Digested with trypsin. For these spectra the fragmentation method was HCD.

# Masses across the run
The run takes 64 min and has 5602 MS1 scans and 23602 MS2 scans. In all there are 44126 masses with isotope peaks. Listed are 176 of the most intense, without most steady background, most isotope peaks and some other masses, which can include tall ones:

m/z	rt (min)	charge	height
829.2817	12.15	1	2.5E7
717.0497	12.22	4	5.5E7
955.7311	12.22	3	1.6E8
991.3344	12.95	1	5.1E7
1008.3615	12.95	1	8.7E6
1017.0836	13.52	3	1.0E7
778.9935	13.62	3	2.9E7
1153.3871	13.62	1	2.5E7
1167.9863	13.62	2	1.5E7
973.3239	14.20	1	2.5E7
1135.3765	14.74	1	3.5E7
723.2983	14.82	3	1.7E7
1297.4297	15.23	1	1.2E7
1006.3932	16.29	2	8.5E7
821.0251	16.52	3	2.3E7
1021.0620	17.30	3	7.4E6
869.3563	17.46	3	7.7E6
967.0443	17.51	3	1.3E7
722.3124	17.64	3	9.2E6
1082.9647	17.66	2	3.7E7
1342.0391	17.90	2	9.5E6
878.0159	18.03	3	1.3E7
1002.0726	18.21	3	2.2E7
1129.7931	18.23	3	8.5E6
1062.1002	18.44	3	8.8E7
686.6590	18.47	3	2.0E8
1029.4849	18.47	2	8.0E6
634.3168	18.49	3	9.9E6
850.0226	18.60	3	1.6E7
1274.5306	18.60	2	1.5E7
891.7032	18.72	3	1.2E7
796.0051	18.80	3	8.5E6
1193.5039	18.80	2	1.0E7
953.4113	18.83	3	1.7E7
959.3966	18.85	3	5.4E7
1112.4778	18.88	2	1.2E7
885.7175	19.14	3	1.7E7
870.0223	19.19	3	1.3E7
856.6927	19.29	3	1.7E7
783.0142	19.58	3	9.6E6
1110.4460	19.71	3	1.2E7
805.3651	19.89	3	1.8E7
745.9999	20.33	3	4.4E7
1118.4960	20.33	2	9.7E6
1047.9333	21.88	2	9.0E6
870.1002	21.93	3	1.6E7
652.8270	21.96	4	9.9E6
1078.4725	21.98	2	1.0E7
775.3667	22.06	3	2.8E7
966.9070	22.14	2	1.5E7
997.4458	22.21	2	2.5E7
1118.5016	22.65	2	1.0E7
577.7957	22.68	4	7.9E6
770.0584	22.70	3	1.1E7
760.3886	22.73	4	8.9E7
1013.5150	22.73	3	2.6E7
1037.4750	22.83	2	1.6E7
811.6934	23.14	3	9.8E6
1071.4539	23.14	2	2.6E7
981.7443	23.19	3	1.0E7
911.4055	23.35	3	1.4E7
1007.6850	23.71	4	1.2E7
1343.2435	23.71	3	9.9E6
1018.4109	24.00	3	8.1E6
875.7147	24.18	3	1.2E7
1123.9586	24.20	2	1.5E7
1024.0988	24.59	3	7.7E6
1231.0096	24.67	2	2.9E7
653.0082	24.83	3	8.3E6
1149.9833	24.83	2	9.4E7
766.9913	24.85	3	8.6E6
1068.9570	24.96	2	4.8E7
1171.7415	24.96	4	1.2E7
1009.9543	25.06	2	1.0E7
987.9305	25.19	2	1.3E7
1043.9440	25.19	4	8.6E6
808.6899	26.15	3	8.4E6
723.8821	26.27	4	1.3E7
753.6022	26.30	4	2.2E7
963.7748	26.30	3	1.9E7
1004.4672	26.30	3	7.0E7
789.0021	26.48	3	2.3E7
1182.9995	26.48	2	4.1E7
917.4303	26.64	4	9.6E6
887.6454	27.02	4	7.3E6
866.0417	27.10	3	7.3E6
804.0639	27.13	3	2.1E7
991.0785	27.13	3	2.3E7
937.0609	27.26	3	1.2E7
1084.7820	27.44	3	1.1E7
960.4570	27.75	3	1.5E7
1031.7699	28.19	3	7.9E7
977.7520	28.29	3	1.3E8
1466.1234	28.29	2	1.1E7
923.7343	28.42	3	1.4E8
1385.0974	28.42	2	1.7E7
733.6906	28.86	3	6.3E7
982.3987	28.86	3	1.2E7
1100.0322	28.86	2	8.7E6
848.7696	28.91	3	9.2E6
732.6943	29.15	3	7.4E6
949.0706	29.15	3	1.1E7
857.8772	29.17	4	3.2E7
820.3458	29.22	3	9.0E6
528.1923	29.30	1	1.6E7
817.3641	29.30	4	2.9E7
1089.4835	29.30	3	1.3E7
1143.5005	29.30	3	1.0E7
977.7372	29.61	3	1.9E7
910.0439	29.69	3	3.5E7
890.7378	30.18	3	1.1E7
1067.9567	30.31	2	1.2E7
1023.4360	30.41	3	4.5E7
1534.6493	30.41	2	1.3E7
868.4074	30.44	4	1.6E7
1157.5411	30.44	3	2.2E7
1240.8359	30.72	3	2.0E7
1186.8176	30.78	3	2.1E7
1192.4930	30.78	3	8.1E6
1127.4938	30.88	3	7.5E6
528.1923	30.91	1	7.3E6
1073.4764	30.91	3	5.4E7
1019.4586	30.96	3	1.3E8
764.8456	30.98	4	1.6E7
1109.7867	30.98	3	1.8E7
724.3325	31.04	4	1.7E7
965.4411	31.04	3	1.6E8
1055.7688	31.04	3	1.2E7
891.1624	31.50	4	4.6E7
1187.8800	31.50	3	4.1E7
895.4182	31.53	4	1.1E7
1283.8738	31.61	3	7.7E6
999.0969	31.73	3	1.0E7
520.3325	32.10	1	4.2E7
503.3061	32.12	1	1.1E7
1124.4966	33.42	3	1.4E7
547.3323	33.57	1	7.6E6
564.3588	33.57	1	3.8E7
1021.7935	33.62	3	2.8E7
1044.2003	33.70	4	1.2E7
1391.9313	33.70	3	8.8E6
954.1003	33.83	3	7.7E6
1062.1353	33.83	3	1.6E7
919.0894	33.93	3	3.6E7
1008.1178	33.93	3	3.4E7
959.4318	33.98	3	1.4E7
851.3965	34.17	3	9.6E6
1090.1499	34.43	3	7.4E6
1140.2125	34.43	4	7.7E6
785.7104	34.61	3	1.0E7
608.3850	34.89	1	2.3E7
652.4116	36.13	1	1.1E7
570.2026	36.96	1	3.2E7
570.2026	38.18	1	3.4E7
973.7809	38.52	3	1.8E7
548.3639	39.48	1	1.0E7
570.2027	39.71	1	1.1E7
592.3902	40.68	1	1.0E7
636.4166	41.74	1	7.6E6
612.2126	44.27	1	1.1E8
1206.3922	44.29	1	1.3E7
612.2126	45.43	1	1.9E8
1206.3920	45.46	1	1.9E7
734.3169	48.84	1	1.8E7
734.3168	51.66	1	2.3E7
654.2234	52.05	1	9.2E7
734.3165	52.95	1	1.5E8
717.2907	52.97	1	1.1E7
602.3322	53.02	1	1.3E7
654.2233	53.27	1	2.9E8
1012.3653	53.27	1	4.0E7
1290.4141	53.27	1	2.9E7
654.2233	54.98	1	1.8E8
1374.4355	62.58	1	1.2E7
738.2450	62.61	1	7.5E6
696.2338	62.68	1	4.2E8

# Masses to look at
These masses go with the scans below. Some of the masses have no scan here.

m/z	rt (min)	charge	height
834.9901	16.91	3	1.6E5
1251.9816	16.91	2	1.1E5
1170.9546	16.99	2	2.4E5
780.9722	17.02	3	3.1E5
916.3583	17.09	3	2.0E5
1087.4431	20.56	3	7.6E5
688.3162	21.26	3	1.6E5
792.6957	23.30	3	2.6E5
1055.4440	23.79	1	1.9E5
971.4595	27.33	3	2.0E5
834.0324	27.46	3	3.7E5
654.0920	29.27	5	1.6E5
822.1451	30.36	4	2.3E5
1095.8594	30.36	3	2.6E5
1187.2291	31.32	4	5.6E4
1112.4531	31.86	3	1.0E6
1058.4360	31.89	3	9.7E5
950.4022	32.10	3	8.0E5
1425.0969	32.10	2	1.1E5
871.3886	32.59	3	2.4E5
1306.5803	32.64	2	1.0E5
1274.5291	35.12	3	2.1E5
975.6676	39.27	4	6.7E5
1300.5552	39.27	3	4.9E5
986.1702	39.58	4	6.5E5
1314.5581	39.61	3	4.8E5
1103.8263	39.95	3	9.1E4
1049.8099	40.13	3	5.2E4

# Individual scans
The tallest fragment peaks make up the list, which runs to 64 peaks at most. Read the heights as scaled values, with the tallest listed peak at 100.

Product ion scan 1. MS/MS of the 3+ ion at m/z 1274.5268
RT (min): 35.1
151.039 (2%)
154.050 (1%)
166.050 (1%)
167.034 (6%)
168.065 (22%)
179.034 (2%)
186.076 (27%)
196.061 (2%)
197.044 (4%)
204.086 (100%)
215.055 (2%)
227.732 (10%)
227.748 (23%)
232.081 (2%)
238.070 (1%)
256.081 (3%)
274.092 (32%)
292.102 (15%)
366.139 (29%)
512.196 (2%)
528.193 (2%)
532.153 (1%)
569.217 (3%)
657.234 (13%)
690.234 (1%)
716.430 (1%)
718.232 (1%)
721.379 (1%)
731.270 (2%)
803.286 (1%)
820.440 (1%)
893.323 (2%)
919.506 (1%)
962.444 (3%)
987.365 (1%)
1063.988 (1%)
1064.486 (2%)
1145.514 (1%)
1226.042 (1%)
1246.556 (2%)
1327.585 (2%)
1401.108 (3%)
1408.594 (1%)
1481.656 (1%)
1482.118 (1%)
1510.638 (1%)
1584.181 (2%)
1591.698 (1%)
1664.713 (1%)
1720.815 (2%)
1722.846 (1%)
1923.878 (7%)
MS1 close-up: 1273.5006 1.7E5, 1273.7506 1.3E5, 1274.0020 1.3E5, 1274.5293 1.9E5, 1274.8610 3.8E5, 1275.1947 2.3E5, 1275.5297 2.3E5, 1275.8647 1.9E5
Putative IDs:
#1 DGDDEWTSVVVAN(HexNAc5Hex4Fuc1NeuAc1)VSK (90%)
Peak identities:
* 168.07 = ox HexNAc-2H2O
* 186.08 = ox HexNAc-H2O
* 204.09 = ox HexNAc
* 274.09 = ox NeuAc-H2O
* 292.10 = ox NeuAc
* 366.14 = ox HexHexNAc
* 512.20 = ox HexHexNAcFuc
* 528.19 = ox Hex2HexNAc
* 532.15 = b_5
* 657.23 = ox HexHexNAcNeuAc
* 690.23 = a_6
* 716.43 = y_7
* 718.23 = b_6
* 962.44 = Y1^2
* 987.37 = b_9-18
* 1063.99 = Y2^2
* 1064.49 = Y2^2 13C
* 1226.04 = Y4^2
* 1720.82 = Y0
* 1923.88 = Y1

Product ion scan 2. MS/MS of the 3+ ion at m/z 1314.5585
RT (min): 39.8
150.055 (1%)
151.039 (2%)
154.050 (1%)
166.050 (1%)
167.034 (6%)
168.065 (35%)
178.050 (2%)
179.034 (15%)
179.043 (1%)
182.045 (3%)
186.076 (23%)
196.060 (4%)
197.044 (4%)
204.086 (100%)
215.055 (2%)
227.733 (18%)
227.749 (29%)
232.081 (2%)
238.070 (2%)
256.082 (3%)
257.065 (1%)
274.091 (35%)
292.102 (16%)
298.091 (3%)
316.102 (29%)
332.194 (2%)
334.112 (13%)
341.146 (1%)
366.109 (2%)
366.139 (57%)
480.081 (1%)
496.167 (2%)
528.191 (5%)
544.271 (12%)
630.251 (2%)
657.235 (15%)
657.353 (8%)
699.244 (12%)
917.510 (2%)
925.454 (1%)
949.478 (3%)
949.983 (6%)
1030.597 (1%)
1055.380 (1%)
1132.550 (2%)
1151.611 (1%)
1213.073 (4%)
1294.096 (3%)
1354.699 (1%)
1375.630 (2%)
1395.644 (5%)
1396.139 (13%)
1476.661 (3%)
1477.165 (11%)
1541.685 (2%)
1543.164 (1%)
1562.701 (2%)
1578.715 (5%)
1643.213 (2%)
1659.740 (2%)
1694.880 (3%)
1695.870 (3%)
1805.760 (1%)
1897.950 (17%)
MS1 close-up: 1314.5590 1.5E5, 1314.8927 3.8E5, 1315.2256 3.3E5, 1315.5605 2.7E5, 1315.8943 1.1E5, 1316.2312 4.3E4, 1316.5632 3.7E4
Putative IDs:
#1 YTGNASALFILPDQGK with an N-glycan of about 2247 Da, composition not settled (90%)
Peak identities:
* 168.07 = ox HexNAc-2H2O
* 186.08 = ox HexNAc-H2O
* 204.09 = ox HexNAc
* 274.09 = ox NeuAc-H2O
* 292.10 = ox NeuAc
* 332.19 = y_3
* 341.15 = PDQ internal
* 366.14 = ox HexHexNAc
* 528.19 = ox Hex2HexNAc
* 544.27 = y_5
* 657.24 = ox HexHexNAcNeuAc
* 657.35 = y_6
* 917.51 = y_8
* 925.45 = b_9
* 949.48 = Y1^2
* 949.98 = Y1^2 13C
* 1030.60 = y_9
* 1151.61 = b_11
* 1213.07 = Y4^2
* 1294.10 = Y5^2
* 1694.88 = Y0
* 1695.87 = Y0 13C
* 1897.95 = Y1

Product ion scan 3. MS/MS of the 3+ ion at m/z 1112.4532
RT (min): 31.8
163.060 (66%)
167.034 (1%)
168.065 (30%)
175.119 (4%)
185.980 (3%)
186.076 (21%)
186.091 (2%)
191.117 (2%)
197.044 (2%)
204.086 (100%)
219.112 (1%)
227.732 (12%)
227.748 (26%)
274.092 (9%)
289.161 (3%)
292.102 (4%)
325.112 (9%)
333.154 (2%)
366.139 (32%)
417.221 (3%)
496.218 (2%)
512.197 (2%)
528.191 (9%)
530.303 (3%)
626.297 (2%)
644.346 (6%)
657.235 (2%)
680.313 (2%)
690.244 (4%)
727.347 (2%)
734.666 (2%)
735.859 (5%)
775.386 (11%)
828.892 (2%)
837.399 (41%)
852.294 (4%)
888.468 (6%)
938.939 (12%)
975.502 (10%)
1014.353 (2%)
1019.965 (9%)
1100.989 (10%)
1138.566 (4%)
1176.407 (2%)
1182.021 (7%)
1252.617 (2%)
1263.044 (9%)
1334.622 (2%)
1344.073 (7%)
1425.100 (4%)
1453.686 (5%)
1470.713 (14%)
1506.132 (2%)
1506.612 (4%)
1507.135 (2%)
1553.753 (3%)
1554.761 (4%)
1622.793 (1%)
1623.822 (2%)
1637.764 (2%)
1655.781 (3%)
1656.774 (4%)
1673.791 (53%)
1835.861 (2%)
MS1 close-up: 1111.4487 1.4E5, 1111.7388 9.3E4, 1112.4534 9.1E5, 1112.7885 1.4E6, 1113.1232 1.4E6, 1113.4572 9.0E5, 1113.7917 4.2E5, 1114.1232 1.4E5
Putative IDs:
#1 FANYSIMNLQNR, glycosylated (about 1865 Da of glycan, composition uncertain) (90%)
Peak identities:
* 168.07 = ox HexNAc-2H2O
* 175.12 = y_1
* 186.08 = ox HexNAc-H2O
* 191.12 = a_2
* 204.09 = ox HexNAc
* 219.11 = b_2
* 289.16 = y_2
* 333.15 = b_3
* 366.14 = ox HexHexNAc
* 417.22 = y_3
* 496.22 = b_4
* 528.19 = ox Hex2HexNAc
* 530.30 = y_4
* 626.30 = Y2^3
* 644.35 = y_5
* 680.31 = Y3^3
* 735.86 = Y0^2
* 775.39 = y_6
* 837.40 = Y1^2
* 888.47 = y_7
* 938.94 = Y2^2
* 975.50 = y_8
* 1019.97 = Y3^2
* 1100.99 = Y4^2
* 1138.57 = y_9
* 1182.02 = Y5^2
* 1252.62 = y_10
* 1470.71 = Y0
* 1673.79 = Y1

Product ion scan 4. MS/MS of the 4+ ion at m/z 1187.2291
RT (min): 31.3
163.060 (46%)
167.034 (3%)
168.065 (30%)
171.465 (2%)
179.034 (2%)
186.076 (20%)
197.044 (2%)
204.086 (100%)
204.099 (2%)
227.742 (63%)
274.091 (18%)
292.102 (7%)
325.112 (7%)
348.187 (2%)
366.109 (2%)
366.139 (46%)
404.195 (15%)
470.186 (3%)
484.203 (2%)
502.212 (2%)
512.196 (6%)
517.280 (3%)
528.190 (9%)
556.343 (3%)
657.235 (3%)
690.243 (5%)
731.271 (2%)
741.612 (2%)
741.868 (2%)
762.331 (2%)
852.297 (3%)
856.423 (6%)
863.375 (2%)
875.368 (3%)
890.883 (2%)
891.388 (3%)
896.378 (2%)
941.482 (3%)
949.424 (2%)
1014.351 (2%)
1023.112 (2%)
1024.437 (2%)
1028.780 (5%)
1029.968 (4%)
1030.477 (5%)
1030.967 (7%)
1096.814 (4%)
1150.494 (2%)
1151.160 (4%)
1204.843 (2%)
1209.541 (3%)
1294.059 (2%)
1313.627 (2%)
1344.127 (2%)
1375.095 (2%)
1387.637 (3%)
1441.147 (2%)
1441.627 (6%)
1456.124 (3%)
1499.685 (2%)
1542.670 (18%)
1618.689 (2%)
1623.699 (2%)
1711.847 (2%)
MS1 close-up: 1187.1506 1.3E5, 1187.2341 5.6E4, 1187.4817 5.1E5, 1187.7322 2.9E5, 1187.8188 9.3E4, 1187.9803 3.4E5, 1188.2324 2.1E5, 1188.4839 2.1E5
Putative IDs: unknown

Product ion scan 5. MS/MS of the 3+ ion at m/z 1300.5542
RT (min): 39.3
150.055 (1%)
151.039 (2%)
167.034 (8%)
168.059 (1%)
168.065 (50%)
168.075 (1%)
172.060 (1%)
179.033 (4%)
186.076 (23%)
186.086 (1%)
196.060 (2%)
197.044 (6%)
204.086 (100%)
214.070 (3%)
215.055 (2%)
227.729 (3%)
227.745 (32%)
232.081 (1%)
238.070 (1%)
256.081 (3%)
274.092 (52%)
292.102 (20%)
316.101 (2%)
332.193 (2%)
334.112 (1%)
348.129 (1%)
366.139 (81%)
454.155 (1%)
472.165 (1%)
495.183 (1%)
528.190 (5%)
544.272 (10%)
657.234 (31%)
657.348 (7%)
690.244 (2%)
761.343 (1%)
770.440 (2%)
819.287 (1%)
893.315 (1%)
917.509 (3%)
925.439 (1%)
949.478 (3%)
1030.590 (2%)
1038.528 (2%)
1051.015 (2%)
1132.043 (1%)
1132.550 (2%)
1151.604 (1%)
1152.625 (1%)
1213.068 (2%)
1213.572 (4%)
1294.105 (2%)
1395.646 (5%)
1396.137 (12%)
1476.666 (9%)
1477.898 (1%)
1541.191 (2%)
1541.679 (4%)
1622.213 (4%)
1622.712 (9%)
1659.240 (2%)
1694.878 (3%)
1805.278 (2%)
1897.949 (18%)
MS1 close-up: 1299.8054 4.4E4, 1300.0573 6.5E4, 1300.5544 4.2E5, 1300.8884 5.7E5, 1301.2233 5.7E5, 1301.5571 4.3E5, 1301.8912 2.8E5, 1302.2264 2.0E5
Putative IDs:
#1 YTGN(HexNAc4Hex5NeuAc2)ASALFILPDQGK (90%)
Peak identities:
* 168.07 = ox HexNAc-2H2O
* 186.08 = ox HexNAc-H2O
* 186.09 = NA internal
* 204.09 = ox HexNAc
* 274.09 = ox NeuAc-H2O
* 292.10 = ox NeuAc
* 332.19 = y_3
* 366.14 = ox HexHexNAc
* 528.19 = ox Hex2HexNAc
* 544.27 = y_5
* 657.23 = ox HexHexNAcNeuAc
* 657.35 = y_6
* 761.34 = b_8-17
* 770.44 = y_7
* 917.51 = y_8
* 925.44 = b_9
* 949.48 = Y1^2
* 1030.59 = y_9
* 1038.53 = b_10
* 1051.02 = Y2^2
* 1132.04 = Y3^2
* 1132.55 = Y3^2 13C
* 1151.60 = b_11
* 1213.07 = Y4^2
* 1213.57 = Y4^2 13C
* 1294.11 = Y5^2
* 1694.88 = Y0
* 1897.95 = Y1

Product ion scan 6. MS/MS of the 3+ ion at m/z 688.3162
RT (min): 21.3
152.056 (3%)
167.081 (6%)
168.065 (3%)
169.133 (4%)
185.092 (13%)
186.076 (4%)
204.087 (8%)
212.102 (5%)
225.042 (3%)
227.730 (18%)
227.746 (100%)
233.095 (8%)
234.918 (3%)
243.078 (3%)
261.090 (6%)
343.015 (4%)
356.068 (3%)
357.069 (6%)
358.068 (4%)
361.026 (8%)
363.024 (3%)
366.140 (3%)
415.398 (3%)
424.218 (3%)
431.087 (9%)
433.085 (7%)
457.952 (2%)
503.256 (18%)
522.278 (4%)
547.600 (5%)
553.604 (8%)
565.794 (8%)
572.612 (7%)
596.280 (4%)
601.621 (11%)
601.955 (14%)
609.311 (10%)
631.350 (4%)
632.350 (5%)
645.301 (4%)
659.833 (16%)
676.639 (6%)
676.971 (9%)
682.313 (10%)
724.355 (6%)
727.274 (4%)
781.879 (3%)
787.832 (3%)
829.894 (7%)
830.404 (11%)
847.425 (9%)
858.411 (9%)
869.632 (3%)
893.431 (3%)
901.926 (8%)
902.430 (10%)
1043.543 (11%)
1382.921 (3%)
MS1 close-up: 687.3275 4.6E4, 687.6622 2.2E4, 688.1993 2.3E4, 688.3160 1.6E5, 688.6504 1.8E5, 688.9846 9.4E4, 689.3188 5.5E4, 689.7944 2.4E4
Putative IDs:
#1 EMSGPNETSSPVSEKPSGSR (99%)
Peak identities:
* 233.10 = a_2
* 243.08 = b_2-18
* 261.09 = b_2
* 424.22 = y_8^2
* 503.26 = y_5
* 522.28 = y_10^2
* 565.79 = y_11^2
* 572.61 = y_17^3
* 601.62 = y_18^3
* 601.96 = y_18^3 13C
* 609.31 = y_12^2
* 631.35 = y_6
* 645.30 = y_19^3
* 659.83 = y_13^2
* 682.31 = parent-18^3
* 724.36 = y_14^2
* 727.27 = b_7-18
* 829.89 = y_16^2
* 830.40 = y_8-17
* 847.43 = y_8
* 858.41 = y_17^2
* 901.93 = y_18^2
* 902.43 = y_18^2 13C
* 1043.54 = y_10

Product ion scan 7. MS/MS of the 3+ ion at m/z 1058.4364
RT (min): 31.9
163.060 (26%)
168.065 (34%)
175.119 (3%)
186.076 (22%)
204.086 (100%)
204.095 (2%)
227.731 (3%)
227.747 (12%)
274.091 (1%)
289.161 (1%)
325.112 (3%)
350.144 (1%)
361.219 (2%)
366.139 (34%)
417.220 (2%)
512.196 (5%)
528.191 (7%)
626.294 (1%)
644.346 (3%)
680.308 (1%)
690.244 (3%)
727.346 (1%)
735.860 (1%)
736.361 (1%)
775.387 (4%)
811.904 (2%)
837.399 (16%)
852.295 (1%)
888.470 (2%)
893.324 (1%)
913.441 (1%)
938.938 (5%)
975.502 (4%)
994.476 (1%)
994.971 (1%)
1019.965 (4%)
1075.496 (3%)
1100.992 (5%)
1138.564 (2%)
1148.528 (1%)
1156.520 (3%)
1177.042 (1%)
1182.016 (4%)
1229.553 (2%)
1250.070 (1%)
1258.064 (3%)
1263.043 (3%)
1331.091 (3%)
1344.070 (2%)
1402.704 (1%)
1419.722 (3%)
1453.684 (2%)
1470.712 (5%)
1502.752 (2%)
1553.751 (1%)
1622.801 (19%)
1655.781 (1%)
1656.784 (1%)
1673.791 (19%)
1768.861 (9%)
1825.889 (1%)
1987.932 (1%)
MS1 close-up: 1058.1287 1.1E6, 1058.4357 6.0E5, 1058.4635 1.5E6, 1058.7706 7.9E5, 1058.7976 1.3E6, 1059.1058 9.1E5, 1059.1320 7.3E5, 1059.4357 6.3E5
Putative IDs:
#1 FANYSIMNLQNR with an N-glycan of about 1703 Da, composition not settled (90%)
Peak identities:
* 168.07 = ox HexNAc-2H2O
* 175.12 = y_1
* 186.08 = ox HexNAc-H2O
* 204.09 = ox HexNAc
* 289.16 = y_2
* 366.14 = ox HexHexNAc
* 417.22 = y_3
* 528.19 = ox Hex2HexNAc
* 626.29 = Y2^3
* 644.35 = y_5
* 680.31 = Y3^3
* 735.86 = Y0^2
* 736.36 = Y0^2 13C
* 775.39 = y_6
* 837.40 = Y1^2
* 888.47 = y_7
* 938.94 = Y2^2
* 975.50 = y_8
* 1019.97 = Y3^2
* 1100.99 = Y4^2
* 1138.56 = y_9
* 1182.02 = Y5^2
* 1470.71 = Y0
* 1673.79 = Y1

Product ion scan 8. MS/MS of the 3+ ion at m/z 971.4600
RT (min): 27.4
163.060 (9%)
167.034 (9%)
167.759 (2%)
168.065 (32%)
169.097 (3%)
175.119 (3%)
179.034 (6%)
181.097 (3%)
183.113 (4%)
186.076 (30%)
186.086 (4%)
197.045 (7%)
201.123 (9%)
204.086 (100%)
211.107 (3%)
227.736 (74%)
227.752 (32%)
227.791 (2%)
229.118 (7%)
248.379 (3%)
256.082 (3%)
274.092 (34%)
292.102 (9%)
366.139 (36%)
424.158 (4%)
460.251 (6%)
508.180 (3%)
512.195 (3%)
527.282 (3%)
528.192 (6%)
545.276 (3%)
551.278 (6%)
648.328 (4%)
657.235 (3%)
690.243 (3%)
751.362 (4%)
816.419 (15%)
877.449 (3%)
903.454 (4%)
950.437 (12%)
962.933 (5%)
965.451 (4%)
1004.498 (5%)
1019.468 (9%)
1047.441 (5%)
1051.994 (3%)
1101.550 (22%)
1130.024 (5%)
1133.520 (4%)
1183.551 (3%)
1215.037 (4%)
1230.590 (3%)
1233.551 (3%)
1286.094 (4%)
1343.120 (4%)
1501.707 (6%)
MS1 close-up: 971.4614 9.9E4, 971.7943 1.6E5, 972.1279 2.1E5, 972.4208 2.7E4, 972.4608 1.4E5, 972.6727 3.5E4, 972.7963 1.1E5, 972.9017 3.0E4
Putative IDs:
#1 EVLGQQGYIGHGGDPSSEPTSPASTPSTR (99%)
Peak identities:
* 175.12 = y_1
* 201.12 = a_2
* 211.11 = b_2-18
* 229.12 = b_2
* 460.25 = y_4
* 527.28 = b_5
* 551.28 = y_11^2
* 648.33 = y_6
* 751.36 = y_15^2
* 816.42 = y_8
* 903.45 = y_9
* 962.93 = y_20^2
* 965.45 = parent-18^3
* 1004.50 = y_10
* 1019.47 = y_21^2
* 1101.55 = y_11
* 1230.59 = y_12
* 1286.09 = y_26^2
* 1501.71 = y_15

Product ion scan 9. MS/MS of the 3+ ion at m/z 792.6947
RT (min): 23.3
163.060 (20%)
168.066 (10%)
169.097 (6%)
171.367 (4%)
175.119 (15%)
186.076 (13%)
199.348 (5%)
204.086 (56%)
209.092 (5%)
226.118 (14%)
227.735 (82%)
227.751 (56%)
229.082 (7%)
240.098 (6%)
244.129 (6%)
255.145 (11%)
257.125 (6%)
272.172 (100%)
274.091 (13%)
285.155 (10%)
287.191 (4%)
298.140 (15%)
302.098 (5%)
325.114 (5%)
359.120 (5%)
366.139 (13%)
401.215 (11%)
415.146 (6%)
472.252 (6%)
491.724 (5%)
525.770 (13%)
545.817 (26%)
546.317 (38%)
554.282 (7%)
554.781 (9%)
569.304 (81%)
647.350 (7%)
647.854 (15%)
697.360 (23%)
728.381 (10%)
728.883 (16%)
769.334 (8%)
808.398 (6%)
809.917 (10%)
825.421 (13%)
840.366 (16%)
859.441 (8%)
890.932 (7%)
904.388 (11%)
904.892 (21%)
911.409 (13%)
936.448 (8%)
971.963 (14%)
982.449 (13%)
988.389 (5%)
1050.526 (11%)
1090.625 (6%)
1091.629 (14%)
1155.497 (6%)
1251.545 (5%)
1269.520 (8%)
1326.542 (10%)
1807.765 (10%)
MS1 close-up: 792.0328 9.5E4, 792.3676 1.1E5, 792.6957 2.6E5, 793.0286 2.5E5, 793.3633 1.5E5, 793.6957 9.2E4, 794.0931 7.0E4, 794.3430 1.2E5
Putative IDs:
#1 (ac)-ADADKPEAAAGDDGPQQQPAEPR (99%)
Peak identities:
* 169.10 = PA internal
* 175.12 = y_1
* 226.12 = PQ internal
* 229.08 = b_2
* 244.13 = DK internal
* 255.15 = y_2-17
* 257.13 = QQ internal
* 272.17 = y_2
* 285.16 = y_5^2
* 298.14 = PEA internal
* 302.10 = DAD internal
* 359.12 = AGDD internal
* 401.22 = y_3
* 415.15 = b_4
* 472.25 = y_4
* 491.72 = b_10^2
* 525.77 = y_9^2
* 554.28 = y_10^2
* 554.78 = y_10^2 13C
* 569.30 = y_5
* 697.36 = y_6
* 769.33 = b_7
* 808.40 = y_7-17
* 825.42 = y_7
* 840.37 = b_8
* 904.39 = b_18^2
* 904.89 = b_18^2 13C
* 911.41 = b_9
* 936.45 = y_8-17
* 982.45 = b_10
* 1050.53 = y_9
* 1269.52 = b_13
* 1326.54 = b_14
* 1807.77 = b_18

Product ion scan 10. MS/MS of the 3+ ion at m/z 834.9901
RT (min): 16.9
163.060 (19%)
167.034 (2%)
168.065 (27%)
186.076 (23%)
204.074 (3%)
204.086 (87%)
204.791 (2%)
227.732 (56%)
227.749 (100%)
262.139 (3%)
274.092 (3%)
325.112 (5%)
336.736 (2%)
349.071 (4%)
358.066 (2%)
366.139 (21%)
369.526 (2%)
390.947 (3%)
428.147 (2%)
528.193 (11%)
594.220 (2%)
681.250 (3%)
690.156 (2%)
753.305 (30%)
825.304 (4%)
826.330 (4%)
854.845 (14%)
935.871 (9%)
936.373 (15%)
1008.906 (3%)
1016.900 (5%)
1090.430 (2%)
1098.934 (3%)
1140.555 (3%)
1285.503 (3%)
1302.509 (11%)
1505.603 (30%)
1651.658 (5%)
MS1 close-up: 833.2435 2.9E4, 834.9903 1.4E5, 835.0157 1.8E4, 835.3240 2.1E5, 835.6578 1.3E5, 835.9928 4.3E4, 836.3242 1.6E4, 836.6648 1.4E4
Putative IDs:
#1 VTYN(HexNAc2Hex4Fuc1)GSSC(cam)GDDK (90%)
Peak identities:
* 168.07 = ox HexNAc-2H2O
* 186.08 = ox HexNAc-H2O
* 204.09 = ox HexNAc
* 262.14 = y_2
* 366.14 = ox HexHexNAc
* 528.19 = ox Hex2HexNAc
* 594.22 = y_5
* 681.25 = y_6
* 753.31 = Y1^2
* 825.30 = y_8
* 826.33 = Y1+Fuc^2
* 854.85 = Y2^2
* 935.87 = Y3^2
* 936.37 = Y3^2 13C
* 1016.90 = Y4^2
* 1302.51 = Y0
* 1505.60 = Y1
* 1651.66 = Y1+Fuc

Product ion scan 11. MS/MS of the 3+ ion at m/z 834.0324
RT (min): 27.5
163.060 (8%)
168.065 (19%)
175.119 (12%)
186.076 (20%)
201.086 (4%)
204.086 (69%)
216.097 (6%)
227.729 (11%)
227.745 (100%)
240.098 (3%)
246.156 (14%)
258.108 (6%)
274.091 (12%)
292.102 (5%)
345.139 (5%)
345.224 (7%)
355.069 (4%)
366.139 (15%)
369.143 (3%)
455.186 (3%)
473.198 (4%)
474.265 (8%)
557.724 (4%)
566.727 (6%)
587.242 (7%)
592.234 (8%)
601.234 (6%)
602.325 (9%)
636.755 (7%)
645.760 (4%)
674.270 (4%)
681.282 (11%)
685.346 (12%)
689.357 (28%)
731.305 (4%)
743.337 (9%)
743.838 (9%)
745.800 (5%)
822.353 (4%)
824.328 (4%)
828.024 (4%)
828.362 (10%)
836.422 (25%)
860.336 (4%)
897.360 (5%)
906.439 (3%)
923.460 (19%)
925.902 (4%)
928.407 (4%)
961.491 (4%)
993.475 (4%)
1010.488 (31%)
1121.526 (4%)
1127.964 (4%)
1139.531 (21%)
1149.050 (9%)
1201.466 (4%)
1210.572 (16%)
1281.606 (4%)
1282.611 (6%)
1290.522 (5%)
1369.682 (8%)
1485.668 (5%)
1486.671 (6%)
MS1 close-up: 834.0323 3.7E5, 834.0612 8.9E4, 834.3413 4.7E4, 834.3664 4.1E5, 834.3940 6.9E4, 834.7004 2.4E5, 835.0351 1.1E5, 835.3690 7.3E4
Putative IDs:
#1 AADSQNSGEGNTSAAESSFSQEVAR (99%)
Peak identities:
* 175.12 = y_1
* 240.10 = b_3-18
* 246.16 = y_2
* 258.11 = b_3
* 345.14 = b_4
* 345.22 = y_3
* 455.19 = b_5-18
* 473.20 = b_5
* 474.27 = y_4
* 587.24 = b_6
* 602.33 = y_5
* 674.27 = b_7
* 689.36 = y_6
* 828.02 = parent-18^3
* 828.36 = parent-17^3
* 836.42 = y_7
* 860.34 = b_9
* 906.44 = y_8-17
* 923.46 = y_8
* 1010.49 = y_9
* 1121.53 = y_10-18
* 1139.53 = y_10
* 1201.47 = b_13-18
* 1210.57 = y_11
* 1281.61 = y_12
* 1282.61 = y_12 13C
* 1290.52 = b_14

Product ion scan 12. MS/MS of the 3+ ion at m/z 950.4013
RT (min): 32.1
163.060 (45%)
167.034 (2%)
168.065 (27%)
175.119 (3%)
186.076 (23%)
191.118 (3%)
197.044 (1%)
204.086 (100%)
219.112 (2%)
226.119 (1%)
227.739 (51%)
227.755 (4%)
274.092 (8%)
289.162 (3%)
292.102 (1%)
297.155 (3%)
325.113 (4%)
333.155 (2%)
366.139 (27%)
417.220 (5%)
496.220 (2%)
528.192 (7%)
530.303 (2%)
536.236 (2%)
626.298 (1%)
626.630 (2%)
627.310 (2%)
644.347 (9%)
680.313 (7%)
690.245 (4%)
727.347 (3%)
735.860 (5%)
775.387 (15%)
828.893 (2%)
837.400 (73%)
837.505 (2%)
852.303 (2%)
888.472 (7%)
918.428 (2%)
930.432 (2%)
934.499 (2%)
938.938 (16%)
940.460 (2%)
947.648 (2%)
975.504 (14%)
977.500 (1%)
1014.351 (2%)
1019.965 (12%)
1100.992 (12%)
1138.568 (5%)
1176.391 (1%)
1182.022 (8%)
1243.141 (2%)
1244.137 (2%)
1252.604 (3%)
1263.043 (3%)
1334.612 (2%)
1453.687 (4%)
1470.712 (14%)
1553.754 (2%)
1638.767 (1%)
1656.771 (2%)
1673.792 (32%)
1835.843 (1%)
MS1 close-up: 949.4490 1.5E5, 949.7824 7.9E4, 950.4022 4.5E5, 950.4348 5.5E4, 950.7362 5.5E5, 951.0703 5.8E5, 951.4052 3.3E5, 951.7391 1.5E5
Putative IDs:
#1 FANYSIMNLQNR plus an N-glycan near 1378 Da; its composition is open (90%)
Peak identities:
* 168.07 = ox HexNAc-2H2O
* 175.12 = y_1
* 186.08 = ox HexNAc-H2O
* 191.12 = a_2
* 204.09 = ox HexNAc
* 219.11 = b_2
* 289.16 = y_2
* 333.16 = b_3
* 366.14 = ox HexHexNAc
* 417.22 = y_3
* 496.22 = b_4
* 528.19 = ox Hex2HexNAc
* 530.30 = y_4
* 626.30 = Y2^3
* 626.63 = Y2^3 13C
* 644.35 = y_5
* 680.31 = Y3^3
* 735.86 = Y0^2
* 775.39 = y_6
* 837.40 = Y1^2
* 888.47 = y_7
* 938.94 = Y2^2
* 975.50 = y_8
* 1019.97 = Y3^2
* 1100.99 = Y4^2
* 1138.57 = y_9
* 1182.02 = Y5^2
* 1252.60 = y_10
* 1470.71 = Y0
* 1673.79 = Y1

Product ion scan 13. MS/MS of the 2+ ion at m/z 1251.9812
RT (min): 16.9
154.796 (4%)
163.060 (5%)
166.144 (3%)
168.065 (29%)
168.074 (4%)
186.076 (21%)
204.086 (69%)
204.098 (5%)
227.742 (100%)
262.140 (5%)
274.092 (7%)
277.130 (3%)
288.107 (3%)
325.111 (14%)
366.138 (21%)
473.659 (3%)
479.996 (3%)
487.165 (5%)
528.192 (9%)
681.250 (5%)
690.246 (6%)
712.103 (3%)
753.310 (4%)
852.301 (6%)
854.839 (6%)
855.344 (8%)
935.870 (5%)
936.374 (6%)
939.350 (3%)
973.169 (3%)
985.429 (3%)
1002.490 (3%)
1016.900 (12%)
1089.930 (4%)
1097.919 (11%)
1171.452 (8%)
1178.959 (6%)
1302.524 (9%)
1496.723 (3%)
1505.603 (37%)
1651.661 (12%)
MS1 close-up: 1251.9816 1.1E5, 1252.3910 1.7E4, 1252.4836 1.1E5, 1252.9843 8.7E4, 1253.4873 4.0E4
Putative IDs:
#1 VTYN(HexNAc2Hex4Fuc1)GSSC(cam)GDDK (90%)
Peak identities:
* 168.07 = ox HexNAc-2H2O
* 186.08 = ox HexNAc-H2O
* 204.09 = ox HexNAc
* 262.14 = y_2
* 366.14 = ox HexHexNAc
* 528.19 = ox Hex2HexNAc
* 681.25 = y_6
* 753.31 = Y1^2
* 854.84 = Y2^2
* 855.34 = Y2^2 13C
* 935.87 = Y3^2
* 936.37 = Y3^2 13C
* 939.35 = y_9
* 1016.90 = Y4^2
* 1097.92 = Y5^2
* 1302.52 = Y0
* 1505.60 = Y1
* 1651.66 = Y1+Fuc

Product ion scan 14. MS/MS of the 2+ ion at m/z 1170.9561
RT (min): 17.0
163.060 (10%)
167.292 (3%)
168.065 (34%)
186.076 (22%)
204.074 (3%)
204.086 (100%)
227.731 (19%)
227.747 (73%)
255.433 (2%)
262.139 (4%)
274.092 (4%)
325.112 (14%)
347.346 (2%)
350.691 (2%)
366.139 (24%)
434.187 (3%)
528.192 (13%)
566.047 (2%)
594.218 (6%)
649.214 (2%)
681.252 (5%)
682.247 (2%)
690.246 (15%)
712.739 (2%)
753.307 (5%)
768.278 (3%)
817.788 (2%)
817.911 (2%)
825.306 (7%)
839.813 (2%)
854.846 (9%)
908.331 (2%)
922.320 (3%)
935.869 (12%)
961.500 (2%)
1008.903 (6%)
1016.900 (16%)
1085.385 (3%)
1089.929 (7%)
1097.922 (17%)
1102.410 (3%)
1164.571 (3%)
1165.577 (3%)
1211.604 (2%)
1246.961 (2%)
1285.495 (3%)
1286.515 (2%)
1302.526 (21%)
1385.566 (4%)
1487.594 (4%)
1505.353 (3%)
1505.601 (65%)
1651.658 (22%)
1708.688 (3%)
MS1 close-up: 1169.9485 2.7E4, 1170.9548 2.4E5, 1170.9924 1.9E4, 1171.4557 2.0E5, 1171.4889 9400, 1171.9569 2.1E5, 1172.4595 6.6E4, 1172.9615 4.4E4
Putative IDs:
#1 VTYN(HexNAc2Hex3Fuc1)GSSC(cam)GDDK (90%)
Peak identities:
* 168.07 = ox HexNAc-2H2O
* 186.08 = ox HexNAc-H2O
* 204.09 = ox HexNAc
* 262.14 = y_2
* 366.14 = ox HexHexNAc
* 434.19 = y_4
* 528.19 = ox Hex2HexNAc
* 594.22 = y_5
* 681.25 = y_6
* 753.31 = Y1^2
* 768.28 = y_7
* 825.31 = y_8
* 854.85 = Y2^2
* 922.32 = y_9-17
* 935.87 = Y3^2
* 1016.90 = Y4^2
* 1085.39 = y_10-17
* 1097.92 = Y5^2
* 1102.41 = y_10
* 1302.53 = Y0
* 1505.60 = Y1
* 1651.66 = Y1+Fuc
* 1708.69 = Y2

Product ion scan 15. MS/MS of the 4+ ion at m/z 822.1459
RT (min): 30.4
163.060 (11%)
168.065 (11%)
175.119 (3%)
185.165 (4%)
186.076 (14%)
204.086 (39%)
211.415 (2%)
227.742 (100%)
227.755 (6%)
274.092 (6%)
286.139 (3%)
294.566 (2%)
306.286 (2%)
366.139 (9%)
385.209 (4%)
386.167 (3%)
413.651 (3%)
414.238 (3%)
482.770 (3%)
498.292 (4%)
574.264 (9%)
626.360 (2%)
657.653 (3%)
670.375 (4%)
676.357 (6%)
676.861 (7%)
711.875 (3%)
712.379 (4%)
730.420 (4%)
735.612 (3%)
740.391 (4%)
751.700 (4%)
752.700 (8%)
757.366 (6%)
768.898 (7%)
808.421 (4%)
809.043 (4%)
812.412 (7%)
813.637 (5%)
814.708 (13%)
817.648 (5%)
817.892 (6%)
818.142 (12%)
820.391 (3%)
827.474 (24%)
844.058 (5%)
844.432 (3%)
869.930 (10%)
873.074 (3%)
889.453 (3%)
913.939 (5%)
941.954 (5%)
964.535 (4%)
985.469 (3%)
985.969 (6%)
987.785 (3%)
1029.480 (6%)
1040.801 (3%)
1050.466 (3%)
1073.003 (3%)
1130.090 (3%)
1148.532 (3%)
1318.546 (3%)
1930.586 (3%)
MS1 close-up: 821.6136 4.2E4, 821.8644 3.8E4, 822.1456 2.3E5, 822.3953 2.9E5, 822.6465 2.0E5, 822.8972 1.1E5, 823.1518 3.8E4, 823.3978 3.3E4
Putative IDs:
#1 VLDGLTASSPGSGSSSGSN(deam)SGGAGSGSVHPGGTAGVLR (90%)
Peak identities:
* 175.12 = y_1
* 185.17 = a_2
* 286.14 = LDG internal
* 385.21 = b_4
* 386.17 = PGSGS internal
* 414.24 = y_9^2
* 482.77 = y_10^2
* 498.29 = b_5
* 670.38 = b_7
* 676.36 = y_15^2
* 676.86 = y_15^2 13C
* 711.88 = y_16^2
* 712.38 = y_16^2 13C
* 730.42 = y_8
* 740.39 = y_17^2
* 768.90 = y_18^2
* 812.41 = y_19^2
* 814.71 = y_29^3
* 817.65 = parent-18^4
* 817.89 = parent-17^4
* 818.14 = parent-17^4 13C
* 827.47 = y_9
* 869.93 = y_20^2
* 941.95 = y_22^2
* 964.54 = y_10
* 985.47 = y_23^2
* 985.97 = y_23^2 13C

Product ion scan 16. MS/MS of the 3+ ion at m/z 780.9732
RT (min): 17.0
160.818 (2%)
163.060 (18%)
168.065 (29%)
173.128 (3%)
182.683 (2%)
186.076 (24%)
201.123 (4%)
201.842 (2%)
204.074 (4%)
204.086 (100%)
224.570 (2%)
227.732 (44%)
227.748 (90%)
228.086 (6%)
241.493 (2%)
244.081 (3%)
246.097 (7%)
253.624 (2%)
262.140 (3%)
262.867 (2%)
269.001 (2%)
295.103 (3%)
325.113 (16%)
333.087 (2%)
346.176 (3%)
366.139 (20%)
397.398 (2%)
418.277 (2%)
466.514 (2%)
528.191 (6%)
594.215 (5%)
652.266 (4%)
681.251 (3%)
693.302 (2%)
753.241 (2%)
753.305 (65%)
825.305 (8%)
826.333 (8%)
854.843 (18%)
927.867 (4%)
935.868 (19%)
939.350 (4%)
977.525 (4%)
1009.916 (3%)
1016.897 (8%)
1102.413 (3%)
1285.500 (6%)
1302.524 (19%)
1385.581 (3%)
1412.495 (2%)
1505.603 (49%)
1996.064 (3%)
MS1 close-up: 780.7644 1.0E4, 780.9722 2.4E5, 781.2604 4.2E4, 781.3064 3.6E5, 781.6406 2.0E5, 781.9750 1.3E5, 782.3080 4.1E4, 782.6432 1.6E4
Putative IDs:
#1 VTYN(HexNAc2Hex3Fuc1)GSSC(cam)GDDK (90%)
Peak identities:
* 168.07 = ox HexNAc-2H2O
* 173.13 = a_2
* 186.08 = ox HexNAc-H2O
* 201.12 = b_2
* 204.09 = ox HexNAc
* 262.14 = y_2
* 333.09 = C(cam)GD internal
* 346.18 = b_3-18
* 366.14 = ox HexHexNAc
* 528.19 = ox Hex2HexNAc
* 594.22 = y_5
* 681.25 = y_6
* 753.31 = Y1^2
* 825.31 = y_8
* 826.33 = Y1+Fuc^2
* 854.84 = Y2^2
* 927.87 = Y2+Fuc^2
* 935.87 = Y3^2
* 939.35 = y_9
* 1016.90 = Y4^2
* 1102.41 = y_10
* 1302.52 = Y0
* 1505.60 = Y1

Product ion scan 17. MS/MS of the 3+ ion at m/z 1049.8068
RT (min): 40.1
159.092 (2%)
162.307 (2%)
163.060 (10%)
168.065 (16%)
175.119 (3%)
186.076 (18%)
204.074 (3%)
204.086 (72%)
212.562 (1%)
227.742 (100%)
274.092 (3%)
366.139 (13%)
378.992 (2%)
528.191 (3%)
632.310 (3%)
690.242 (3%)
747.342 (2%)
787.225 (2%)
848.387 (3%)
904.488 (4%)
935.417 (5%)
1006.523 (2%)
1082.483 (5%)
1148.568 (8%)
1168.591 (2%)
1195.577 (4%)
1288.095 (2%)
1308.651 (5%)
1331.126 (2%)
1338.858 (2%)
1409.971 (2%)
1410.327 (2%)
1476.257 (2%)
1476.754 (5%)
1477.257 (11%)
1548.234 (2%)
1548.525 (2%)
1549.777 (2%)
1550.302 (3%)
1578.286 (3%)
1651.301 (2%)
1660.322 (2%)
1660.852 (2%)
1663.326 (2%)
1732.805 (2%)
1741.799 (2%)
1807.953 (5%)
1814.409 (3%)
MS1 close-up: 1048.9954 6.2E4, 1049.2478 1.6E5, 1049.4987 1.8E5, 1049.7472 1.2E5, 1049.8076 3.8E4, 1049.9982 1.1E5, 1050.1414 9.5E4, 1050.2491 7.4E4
Putative IDs:
#1 GLWN(HexNAc2Hex4)NTVLIFSTDNGGQTR (90%)
Peak identities:
* 159.09 = Imm-W
* 168.07 = ox HexNAc-2H2O
* 175.12 = y_1
* 186.08 = ox HexNAc-H2O
* 204.09 = ox HexNAc
* 366.14 = ox HexHexNAc
* 528.19 = ox Hex2HexNAc
* 632.31 = y_6
* 747.34 = y_7
* 848.39 = y_8
* 935.42 = y_9
* 1082.48 = y_10
* 1148.57 = Y1^2
* 1195.58 = y_11
* 1308.65 = y_12
* 1331.13 = Y3^2

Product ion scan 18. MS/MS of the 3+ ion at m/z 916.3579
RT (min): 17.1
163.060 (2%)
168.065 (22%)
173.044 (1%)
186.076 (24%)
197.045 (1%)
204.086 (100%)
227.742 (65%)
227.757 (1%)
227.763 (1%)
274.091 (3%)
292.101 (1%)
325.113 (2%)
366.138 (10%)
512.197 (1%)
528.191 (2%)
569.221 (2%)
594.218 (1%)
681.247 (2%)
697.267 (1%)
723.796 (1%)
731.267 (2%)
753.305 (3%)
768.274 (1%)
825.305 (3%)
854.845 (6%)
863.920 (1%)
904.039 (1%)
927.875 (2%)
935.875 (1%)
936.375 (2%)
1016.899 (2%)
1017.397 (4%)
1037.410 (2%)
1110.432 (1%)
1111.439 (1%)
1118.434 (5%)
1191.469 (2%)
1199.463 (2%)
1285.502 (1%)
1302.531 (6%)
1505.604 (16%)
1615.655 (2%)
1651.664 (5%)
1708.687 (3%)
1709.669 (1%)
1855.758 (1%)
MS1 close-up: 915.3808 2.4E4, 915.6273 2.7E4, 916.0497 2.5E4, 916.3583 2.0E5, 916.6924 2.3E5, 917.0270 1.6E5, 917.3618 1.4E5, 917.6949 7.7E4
Putative IDs:
#1 VTYNGSSC(cam)GDDK, glycosylated (about 1445 Da of glycan, composition uncertain) (90%)
Peak identities:
* 168.07 = ox HexNAc-2H2O
* 186.08 = ox HexNAc-H2O
* 204.09 = ox HexNAc
* 366.14 = ox HexHexNAc
* 512.20 = ox HexHexNAcFuc
* 528.19 = ox Hex2HexNAc
* 594.22 = y_5
* 681.25 = y_6
* 753.31 = Y1^2
* 768.27 = y_7
* 825.31 = y_8
* 854.85 = Y2^2
* 927.88 = Y2+Fuc^2
* 935.88 = Y3^2
* 936.38 = Y3^2 13C
* 1016.90 = Y4^2
* 1017.40 = Y4^2 13C
* 1302.53 = Y0
* 1505.60 = Y1
* 1651.66 = Y1+Fuc
* 1708.69 = Y2

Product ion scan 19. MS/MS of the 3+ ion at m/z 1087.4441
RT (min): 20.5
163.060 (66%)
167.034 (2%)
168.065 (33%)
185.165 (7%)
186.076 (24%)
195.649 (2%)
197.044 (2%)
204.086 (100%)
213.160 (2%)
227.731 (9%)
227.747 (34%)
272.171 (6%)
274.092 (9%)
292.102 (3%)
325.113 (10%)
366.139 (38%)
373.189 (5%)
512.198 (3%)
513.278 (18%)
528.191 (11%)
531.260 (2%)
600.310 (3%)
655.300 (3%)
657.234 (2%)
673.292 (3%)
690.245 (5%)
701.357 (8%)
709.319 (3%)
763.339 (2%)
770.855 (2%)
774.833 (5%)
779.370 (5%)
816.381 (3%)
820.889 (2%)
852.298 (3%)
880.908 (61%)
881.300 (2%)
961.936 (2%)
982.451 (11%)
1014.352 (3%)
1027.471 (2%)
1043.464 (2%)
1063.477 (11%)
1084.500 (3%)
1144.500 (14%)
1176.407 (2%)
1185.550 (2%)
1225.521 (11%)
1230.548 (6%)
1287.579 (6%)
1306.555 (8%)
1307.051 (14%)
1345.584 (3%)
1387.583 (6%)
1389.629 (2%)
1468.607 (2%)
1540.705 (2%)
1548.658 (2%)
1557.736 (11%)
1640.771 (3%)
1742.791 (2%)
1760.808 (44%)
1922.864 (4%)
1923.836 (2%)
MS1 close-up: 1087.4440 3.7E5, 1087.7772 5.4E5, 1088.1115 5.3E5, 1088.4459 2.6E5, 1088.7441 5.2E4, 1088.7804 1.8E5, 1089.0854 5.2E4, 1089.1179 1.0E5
Putative IDs:
#1 VIC(cam)TGPNDTSPGSPR with an N-glycan of about 1703 Da, composition not settled (90%)
Peak identities:
* 168.07 = ox HexNAc-2H2O
* 185.17 = a_2
* 186.08 = ox HexNAc-H2O
* 204.09 = ox HexNAc
* 213.16 = b_2
* 272.17 = y_2
* 366.14 = ox HexHexNAc
* 373.19 = b_3
* 513.28 = y_5
* 528.19 = ox Hex2HexNAc
* 531.26 = b_5
* 600.31 = y_6
* 655.30 = Y2^3
* 673.29 = y_13^2
* 701.36 = y_7
* 709.32 = Y3^3
* 763.34 = Y4^3
* 779.37 = Y0^2
* 816.38 = y_8
* 880.91 = Y1^2
* 982.45 = Y2^2
* 1027.47 = y_10
* 1063.48 = Y3^2
* 1084.50 = y_11
* 1144.50 = Y4^2
* 1185.55 = y_12
* 1225.52 = Y5^2
* 1345.58 = y_13
* 1557.74 = Y0
* 1760.81 = Y1

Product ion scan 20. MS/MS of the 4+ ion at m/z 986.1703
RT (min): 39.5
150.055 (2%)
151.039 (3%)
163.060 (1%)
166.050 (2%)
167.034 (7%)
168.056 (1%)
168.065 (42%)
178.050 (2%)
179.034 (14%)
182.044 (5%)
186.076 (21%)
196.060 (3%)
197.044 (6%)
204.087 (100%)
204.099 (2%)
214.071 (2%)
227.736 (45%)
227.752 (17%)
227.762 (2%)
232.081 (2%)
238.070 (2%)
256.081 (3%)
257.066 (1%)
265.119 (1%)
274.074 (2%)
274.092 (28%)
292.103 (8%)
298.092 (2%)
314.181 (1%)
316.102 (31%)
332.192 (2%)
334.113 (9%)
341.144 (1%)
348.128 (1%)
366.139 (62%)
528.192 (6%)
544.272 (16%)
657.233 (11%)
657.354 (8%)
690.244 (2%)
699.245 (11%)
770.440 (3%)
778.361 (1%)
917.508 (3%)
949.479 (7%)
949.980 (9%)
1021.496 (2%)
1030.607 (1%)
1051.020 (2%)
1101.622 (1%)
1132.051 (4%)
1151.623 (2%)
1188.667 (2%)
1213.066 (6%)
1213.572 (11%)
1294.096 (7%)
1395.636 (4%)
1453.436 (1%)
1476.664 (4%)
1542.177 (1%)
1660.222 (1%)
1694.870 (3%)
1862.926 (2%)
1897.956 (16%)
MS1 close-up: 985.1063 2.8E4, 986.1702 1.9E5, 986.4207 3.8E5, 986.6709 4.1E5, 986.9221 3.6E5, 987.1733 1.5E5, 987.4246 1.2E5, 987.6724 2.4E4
Putative IDs:
#1 YTGN(HexNAc5Hex4NeuAc2)ASALFILPDQGK isolated at M+1 (90%)
Peak identities:
* 168.07 = ox HexNAc-2H2O
* 186.08 = ox HexNAc-H2O
* 204.09 = ox HexNAc
* 265.12 = b_2
* 274.09 = ox NeuAc-H2O
* 292.10 = ox NeuAc
* 314.18 = y_3-18
* 332.19 = y_3
* 341.14 = PDQ internal
* 366.14 = ox HexHexNAc
* 528.19 = ox Hex2HexNAc
* 544.27 = y_5
* 657.23 = ox HexHexNAcNeuAc
* 657.35 = y_6
* 770.44 = y_7
* 778.36 = b_8
* 917.51 = y_8
* 949.48 = Y1^2
* 949.98 = Y1^2 13C
* 1021.50 = b_10-17
* 1030.61 = y_9
* 1051.02 = Y2^2
* 1101.62 = y_10
* 1132.05 = Y3^2
* 1151.62 = b_11
* 1188.67 = y_11
* 1213.07 = Y4^2
* 1213.57 = Y4^2 13C
* 1294.10 = Y5^2
* 1694.87 = Y0
* 1897.96 = Y1

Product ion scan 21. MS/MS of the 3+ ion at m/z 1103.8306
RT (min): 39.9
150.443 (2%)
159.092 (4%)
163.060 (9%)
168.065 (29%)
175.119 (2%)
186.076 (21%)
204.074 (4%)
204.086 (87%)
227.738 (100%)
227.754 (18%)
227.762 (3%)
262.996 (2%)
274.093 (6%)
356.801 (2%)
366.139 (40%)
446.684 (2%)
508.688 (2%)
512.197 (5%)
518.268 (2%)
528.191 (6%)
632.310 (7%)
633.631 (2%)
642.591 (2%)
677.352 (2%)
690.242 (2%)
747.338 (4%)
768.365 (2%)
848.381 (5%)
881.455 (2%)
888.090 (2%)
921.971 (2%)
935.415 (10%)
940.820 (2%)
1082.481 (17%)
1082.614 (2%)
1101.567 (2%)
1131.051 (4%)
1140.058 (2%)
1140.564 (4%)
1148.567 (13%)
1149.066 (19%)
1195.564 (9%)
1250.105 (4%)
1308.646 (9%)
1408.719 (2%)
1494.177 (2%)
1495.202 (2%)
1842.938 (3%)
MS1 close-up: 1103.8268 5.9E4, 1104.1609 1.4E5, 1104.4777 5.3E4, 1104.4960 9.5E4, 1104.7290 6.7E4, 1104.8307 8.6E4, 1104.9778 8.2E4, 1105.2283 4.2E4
Putative IDs:
#1 GLWNNTVLIFSTDNGGQTR with an N-glycan of about 1216 Da, composition not settled (90%)
Peak identities:
* 159.09 = Imm-W
* 168.07 = ox HexNAc-2H2O
* 175.12 = y_1
* 186.08 = ox HexNAc-H2O
* 204.09 = ox HexNAc
* 366.14 = ox HexHexNAc
* 518.27 = y_5
* 528.19 = ox Hex2HexNAc
* 632.31 = y_6
* 747.34 = y_7
* 768.37 = b_7-17
* 848.38 = y_8
* 881.46 = b_8-17
* 935.42 = y_9
* 1082.48 = y_10
* 1148.57 = Y1^2
* 1149.07 = Y1^2 13C
* 1195.56 = y_11
* 1250.11 = Y2^2
* 1308.65 = y_12

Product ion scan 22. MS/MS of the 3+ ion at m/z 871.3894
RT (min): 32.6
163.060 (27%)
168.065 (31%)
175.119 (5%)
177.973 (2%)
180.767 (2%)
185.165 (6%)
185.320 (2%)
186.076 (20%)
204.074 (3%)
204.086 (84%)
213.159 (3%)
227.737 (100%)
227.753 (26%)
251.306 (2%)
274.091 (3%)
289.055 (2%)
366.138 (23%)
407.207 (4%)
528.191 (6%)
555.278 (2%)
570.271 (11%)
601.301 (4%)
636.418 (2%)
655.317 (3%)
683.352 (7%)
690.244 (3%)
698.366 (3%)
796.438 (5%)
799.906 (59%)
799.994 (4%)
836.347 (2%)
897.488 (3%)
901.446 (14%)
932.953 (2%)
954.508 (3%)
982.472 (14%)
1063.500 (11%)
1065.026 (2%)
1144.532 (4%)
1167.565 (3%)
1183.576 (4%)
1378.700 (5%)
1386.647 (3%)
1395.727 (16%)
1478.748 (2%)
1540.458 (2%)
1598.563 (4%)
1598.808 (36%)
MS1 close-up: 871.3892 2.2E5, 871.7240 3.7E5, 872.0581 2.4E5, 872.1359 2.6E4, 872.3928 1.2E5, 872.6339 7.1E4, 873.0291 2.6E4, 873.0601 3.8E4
Putative IDs:
#1 LVDN(HexNAc2Hex5)GTLLYTMR (90%)
Peak identities:
* 168.07 = ox HexNAc-2H2O
* 175.12 = y_1
* 185.17 = a_2
* 186.08 = ox HexNAc-H2O
* 204.09 = ox HexNAc
* 213.16 = b_2
* 366.14 = ox HexHexNAc
* 407.21 = y_3
* 528.19 = ox Hex2HexNAc
* 570.27 = y_4
* 601.30 = Y2^3
* 655.32 = Y3^3
* 683.35 = y_5
* 698.37 = Y0^2
* 796.44 = y_6
* 799.91 = Y1^2
* 897.49 = y_7
* 901.45 = Y2^2
* 954.51 = y_8
* 982.47 = Y3^2
* 1063.50 = Y4^2
* 1144.53 = Y5^2
* 1183.58 = y_10
* 1395.73 = Y0
* 1598.81 = Y1

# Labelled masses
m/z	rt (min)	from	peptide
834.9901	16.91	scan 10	VTYN(HexNAc2Hex4Fuc1)GSSC(cam)GDDK
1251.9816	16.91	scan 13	VTYN(HexNAc2Hex4Fuc1)GSSC(cam)GDDK
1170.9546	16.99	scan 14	VTYN(HexNAc2Hex3Fuc1)GSSC(cam)GDDK
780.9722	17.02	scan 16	VTYN(HexNAc2Hex3Fuc1)GSSC(cam)GDDK
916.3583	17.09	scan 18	VTYNGSSC(cam)GDDK with an N-glycan of about 1445 Da, composition not settled
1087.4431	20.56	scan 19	VIC(cam)TGPNDTSPGSPR, glycosylated (about 1703 Da of glycan, composition uncertain)
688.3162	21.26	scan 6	EMSGPNETSSPVSEKPSGSR
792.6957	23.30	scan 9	(ac)-ADADKPEAAAGDDGPQQQPAEPR
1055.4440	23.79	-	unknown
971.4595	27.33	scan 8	EVLGQQGYIGHGGDPSSEPTSPASTPSTR
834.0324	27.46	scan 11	AADSQNSGEGNTSAAESSFSQEVAR
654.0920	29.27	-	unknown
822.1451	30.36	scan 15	VLDGLTASSPGSGSSSGSN(deam)SGGAGSGSVHPGGTAGVLR
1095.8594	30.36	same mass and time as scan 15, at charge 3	VLDGLTASSPGSGSSSGSN(deam)SGGAGSGSVHPGGTAGVLR
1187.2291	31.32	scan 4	unknown
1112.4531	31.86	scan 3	FANYSIMNLQNR, glycosylated (about 1865 Da of glycan, composition uncertain)
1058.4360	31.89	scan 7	FANYSIMNLQNR, glycosylated (about 1703 Da of glycan, composition uncertain)
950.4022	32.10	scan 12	FANYSIMNLQNR carrying about 1378 Da of N-glycan of unsettled composition
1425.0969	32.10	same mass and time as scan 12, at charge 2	FANYSIMNLQNR with an N-glycan of about 1378 Da, composition not settled
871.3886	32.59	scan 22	LVDN(HexNAc2Hex5)GTLLYTMR
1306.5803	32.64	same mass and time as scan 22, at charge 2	LVDN(HexNAc2Hex5)GTLLYTMR
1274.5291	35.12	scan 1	DGDDEWTSVVVAN(HexNAc5Hex4Fuc1NeuAc1)VSK
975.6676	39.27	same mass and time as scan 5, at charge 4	YTGN(HexNAc4Hex5NeuAc2)ASALFILPDQGK
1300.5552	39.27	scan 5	YTGN(HexNAc4Hex5NeuAc2)ASALFILPDQGK
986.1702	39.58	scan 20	YTGN(HexNAc5Hex4NeuAc2)ASALFILPDQGK isolated at M+1
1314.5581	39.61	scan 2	YTGNASALFILPDQGK with an N-glycan of about 2247 Da, composition not settled
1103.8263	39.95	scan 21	GLWNNTVLIFSTDNGGQTR carrying about 1216 Da of N-glycan of unsettled composition
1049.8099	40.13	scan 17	GLWN(HexNAc2Hex4)NTVLIFSTDNGGQTR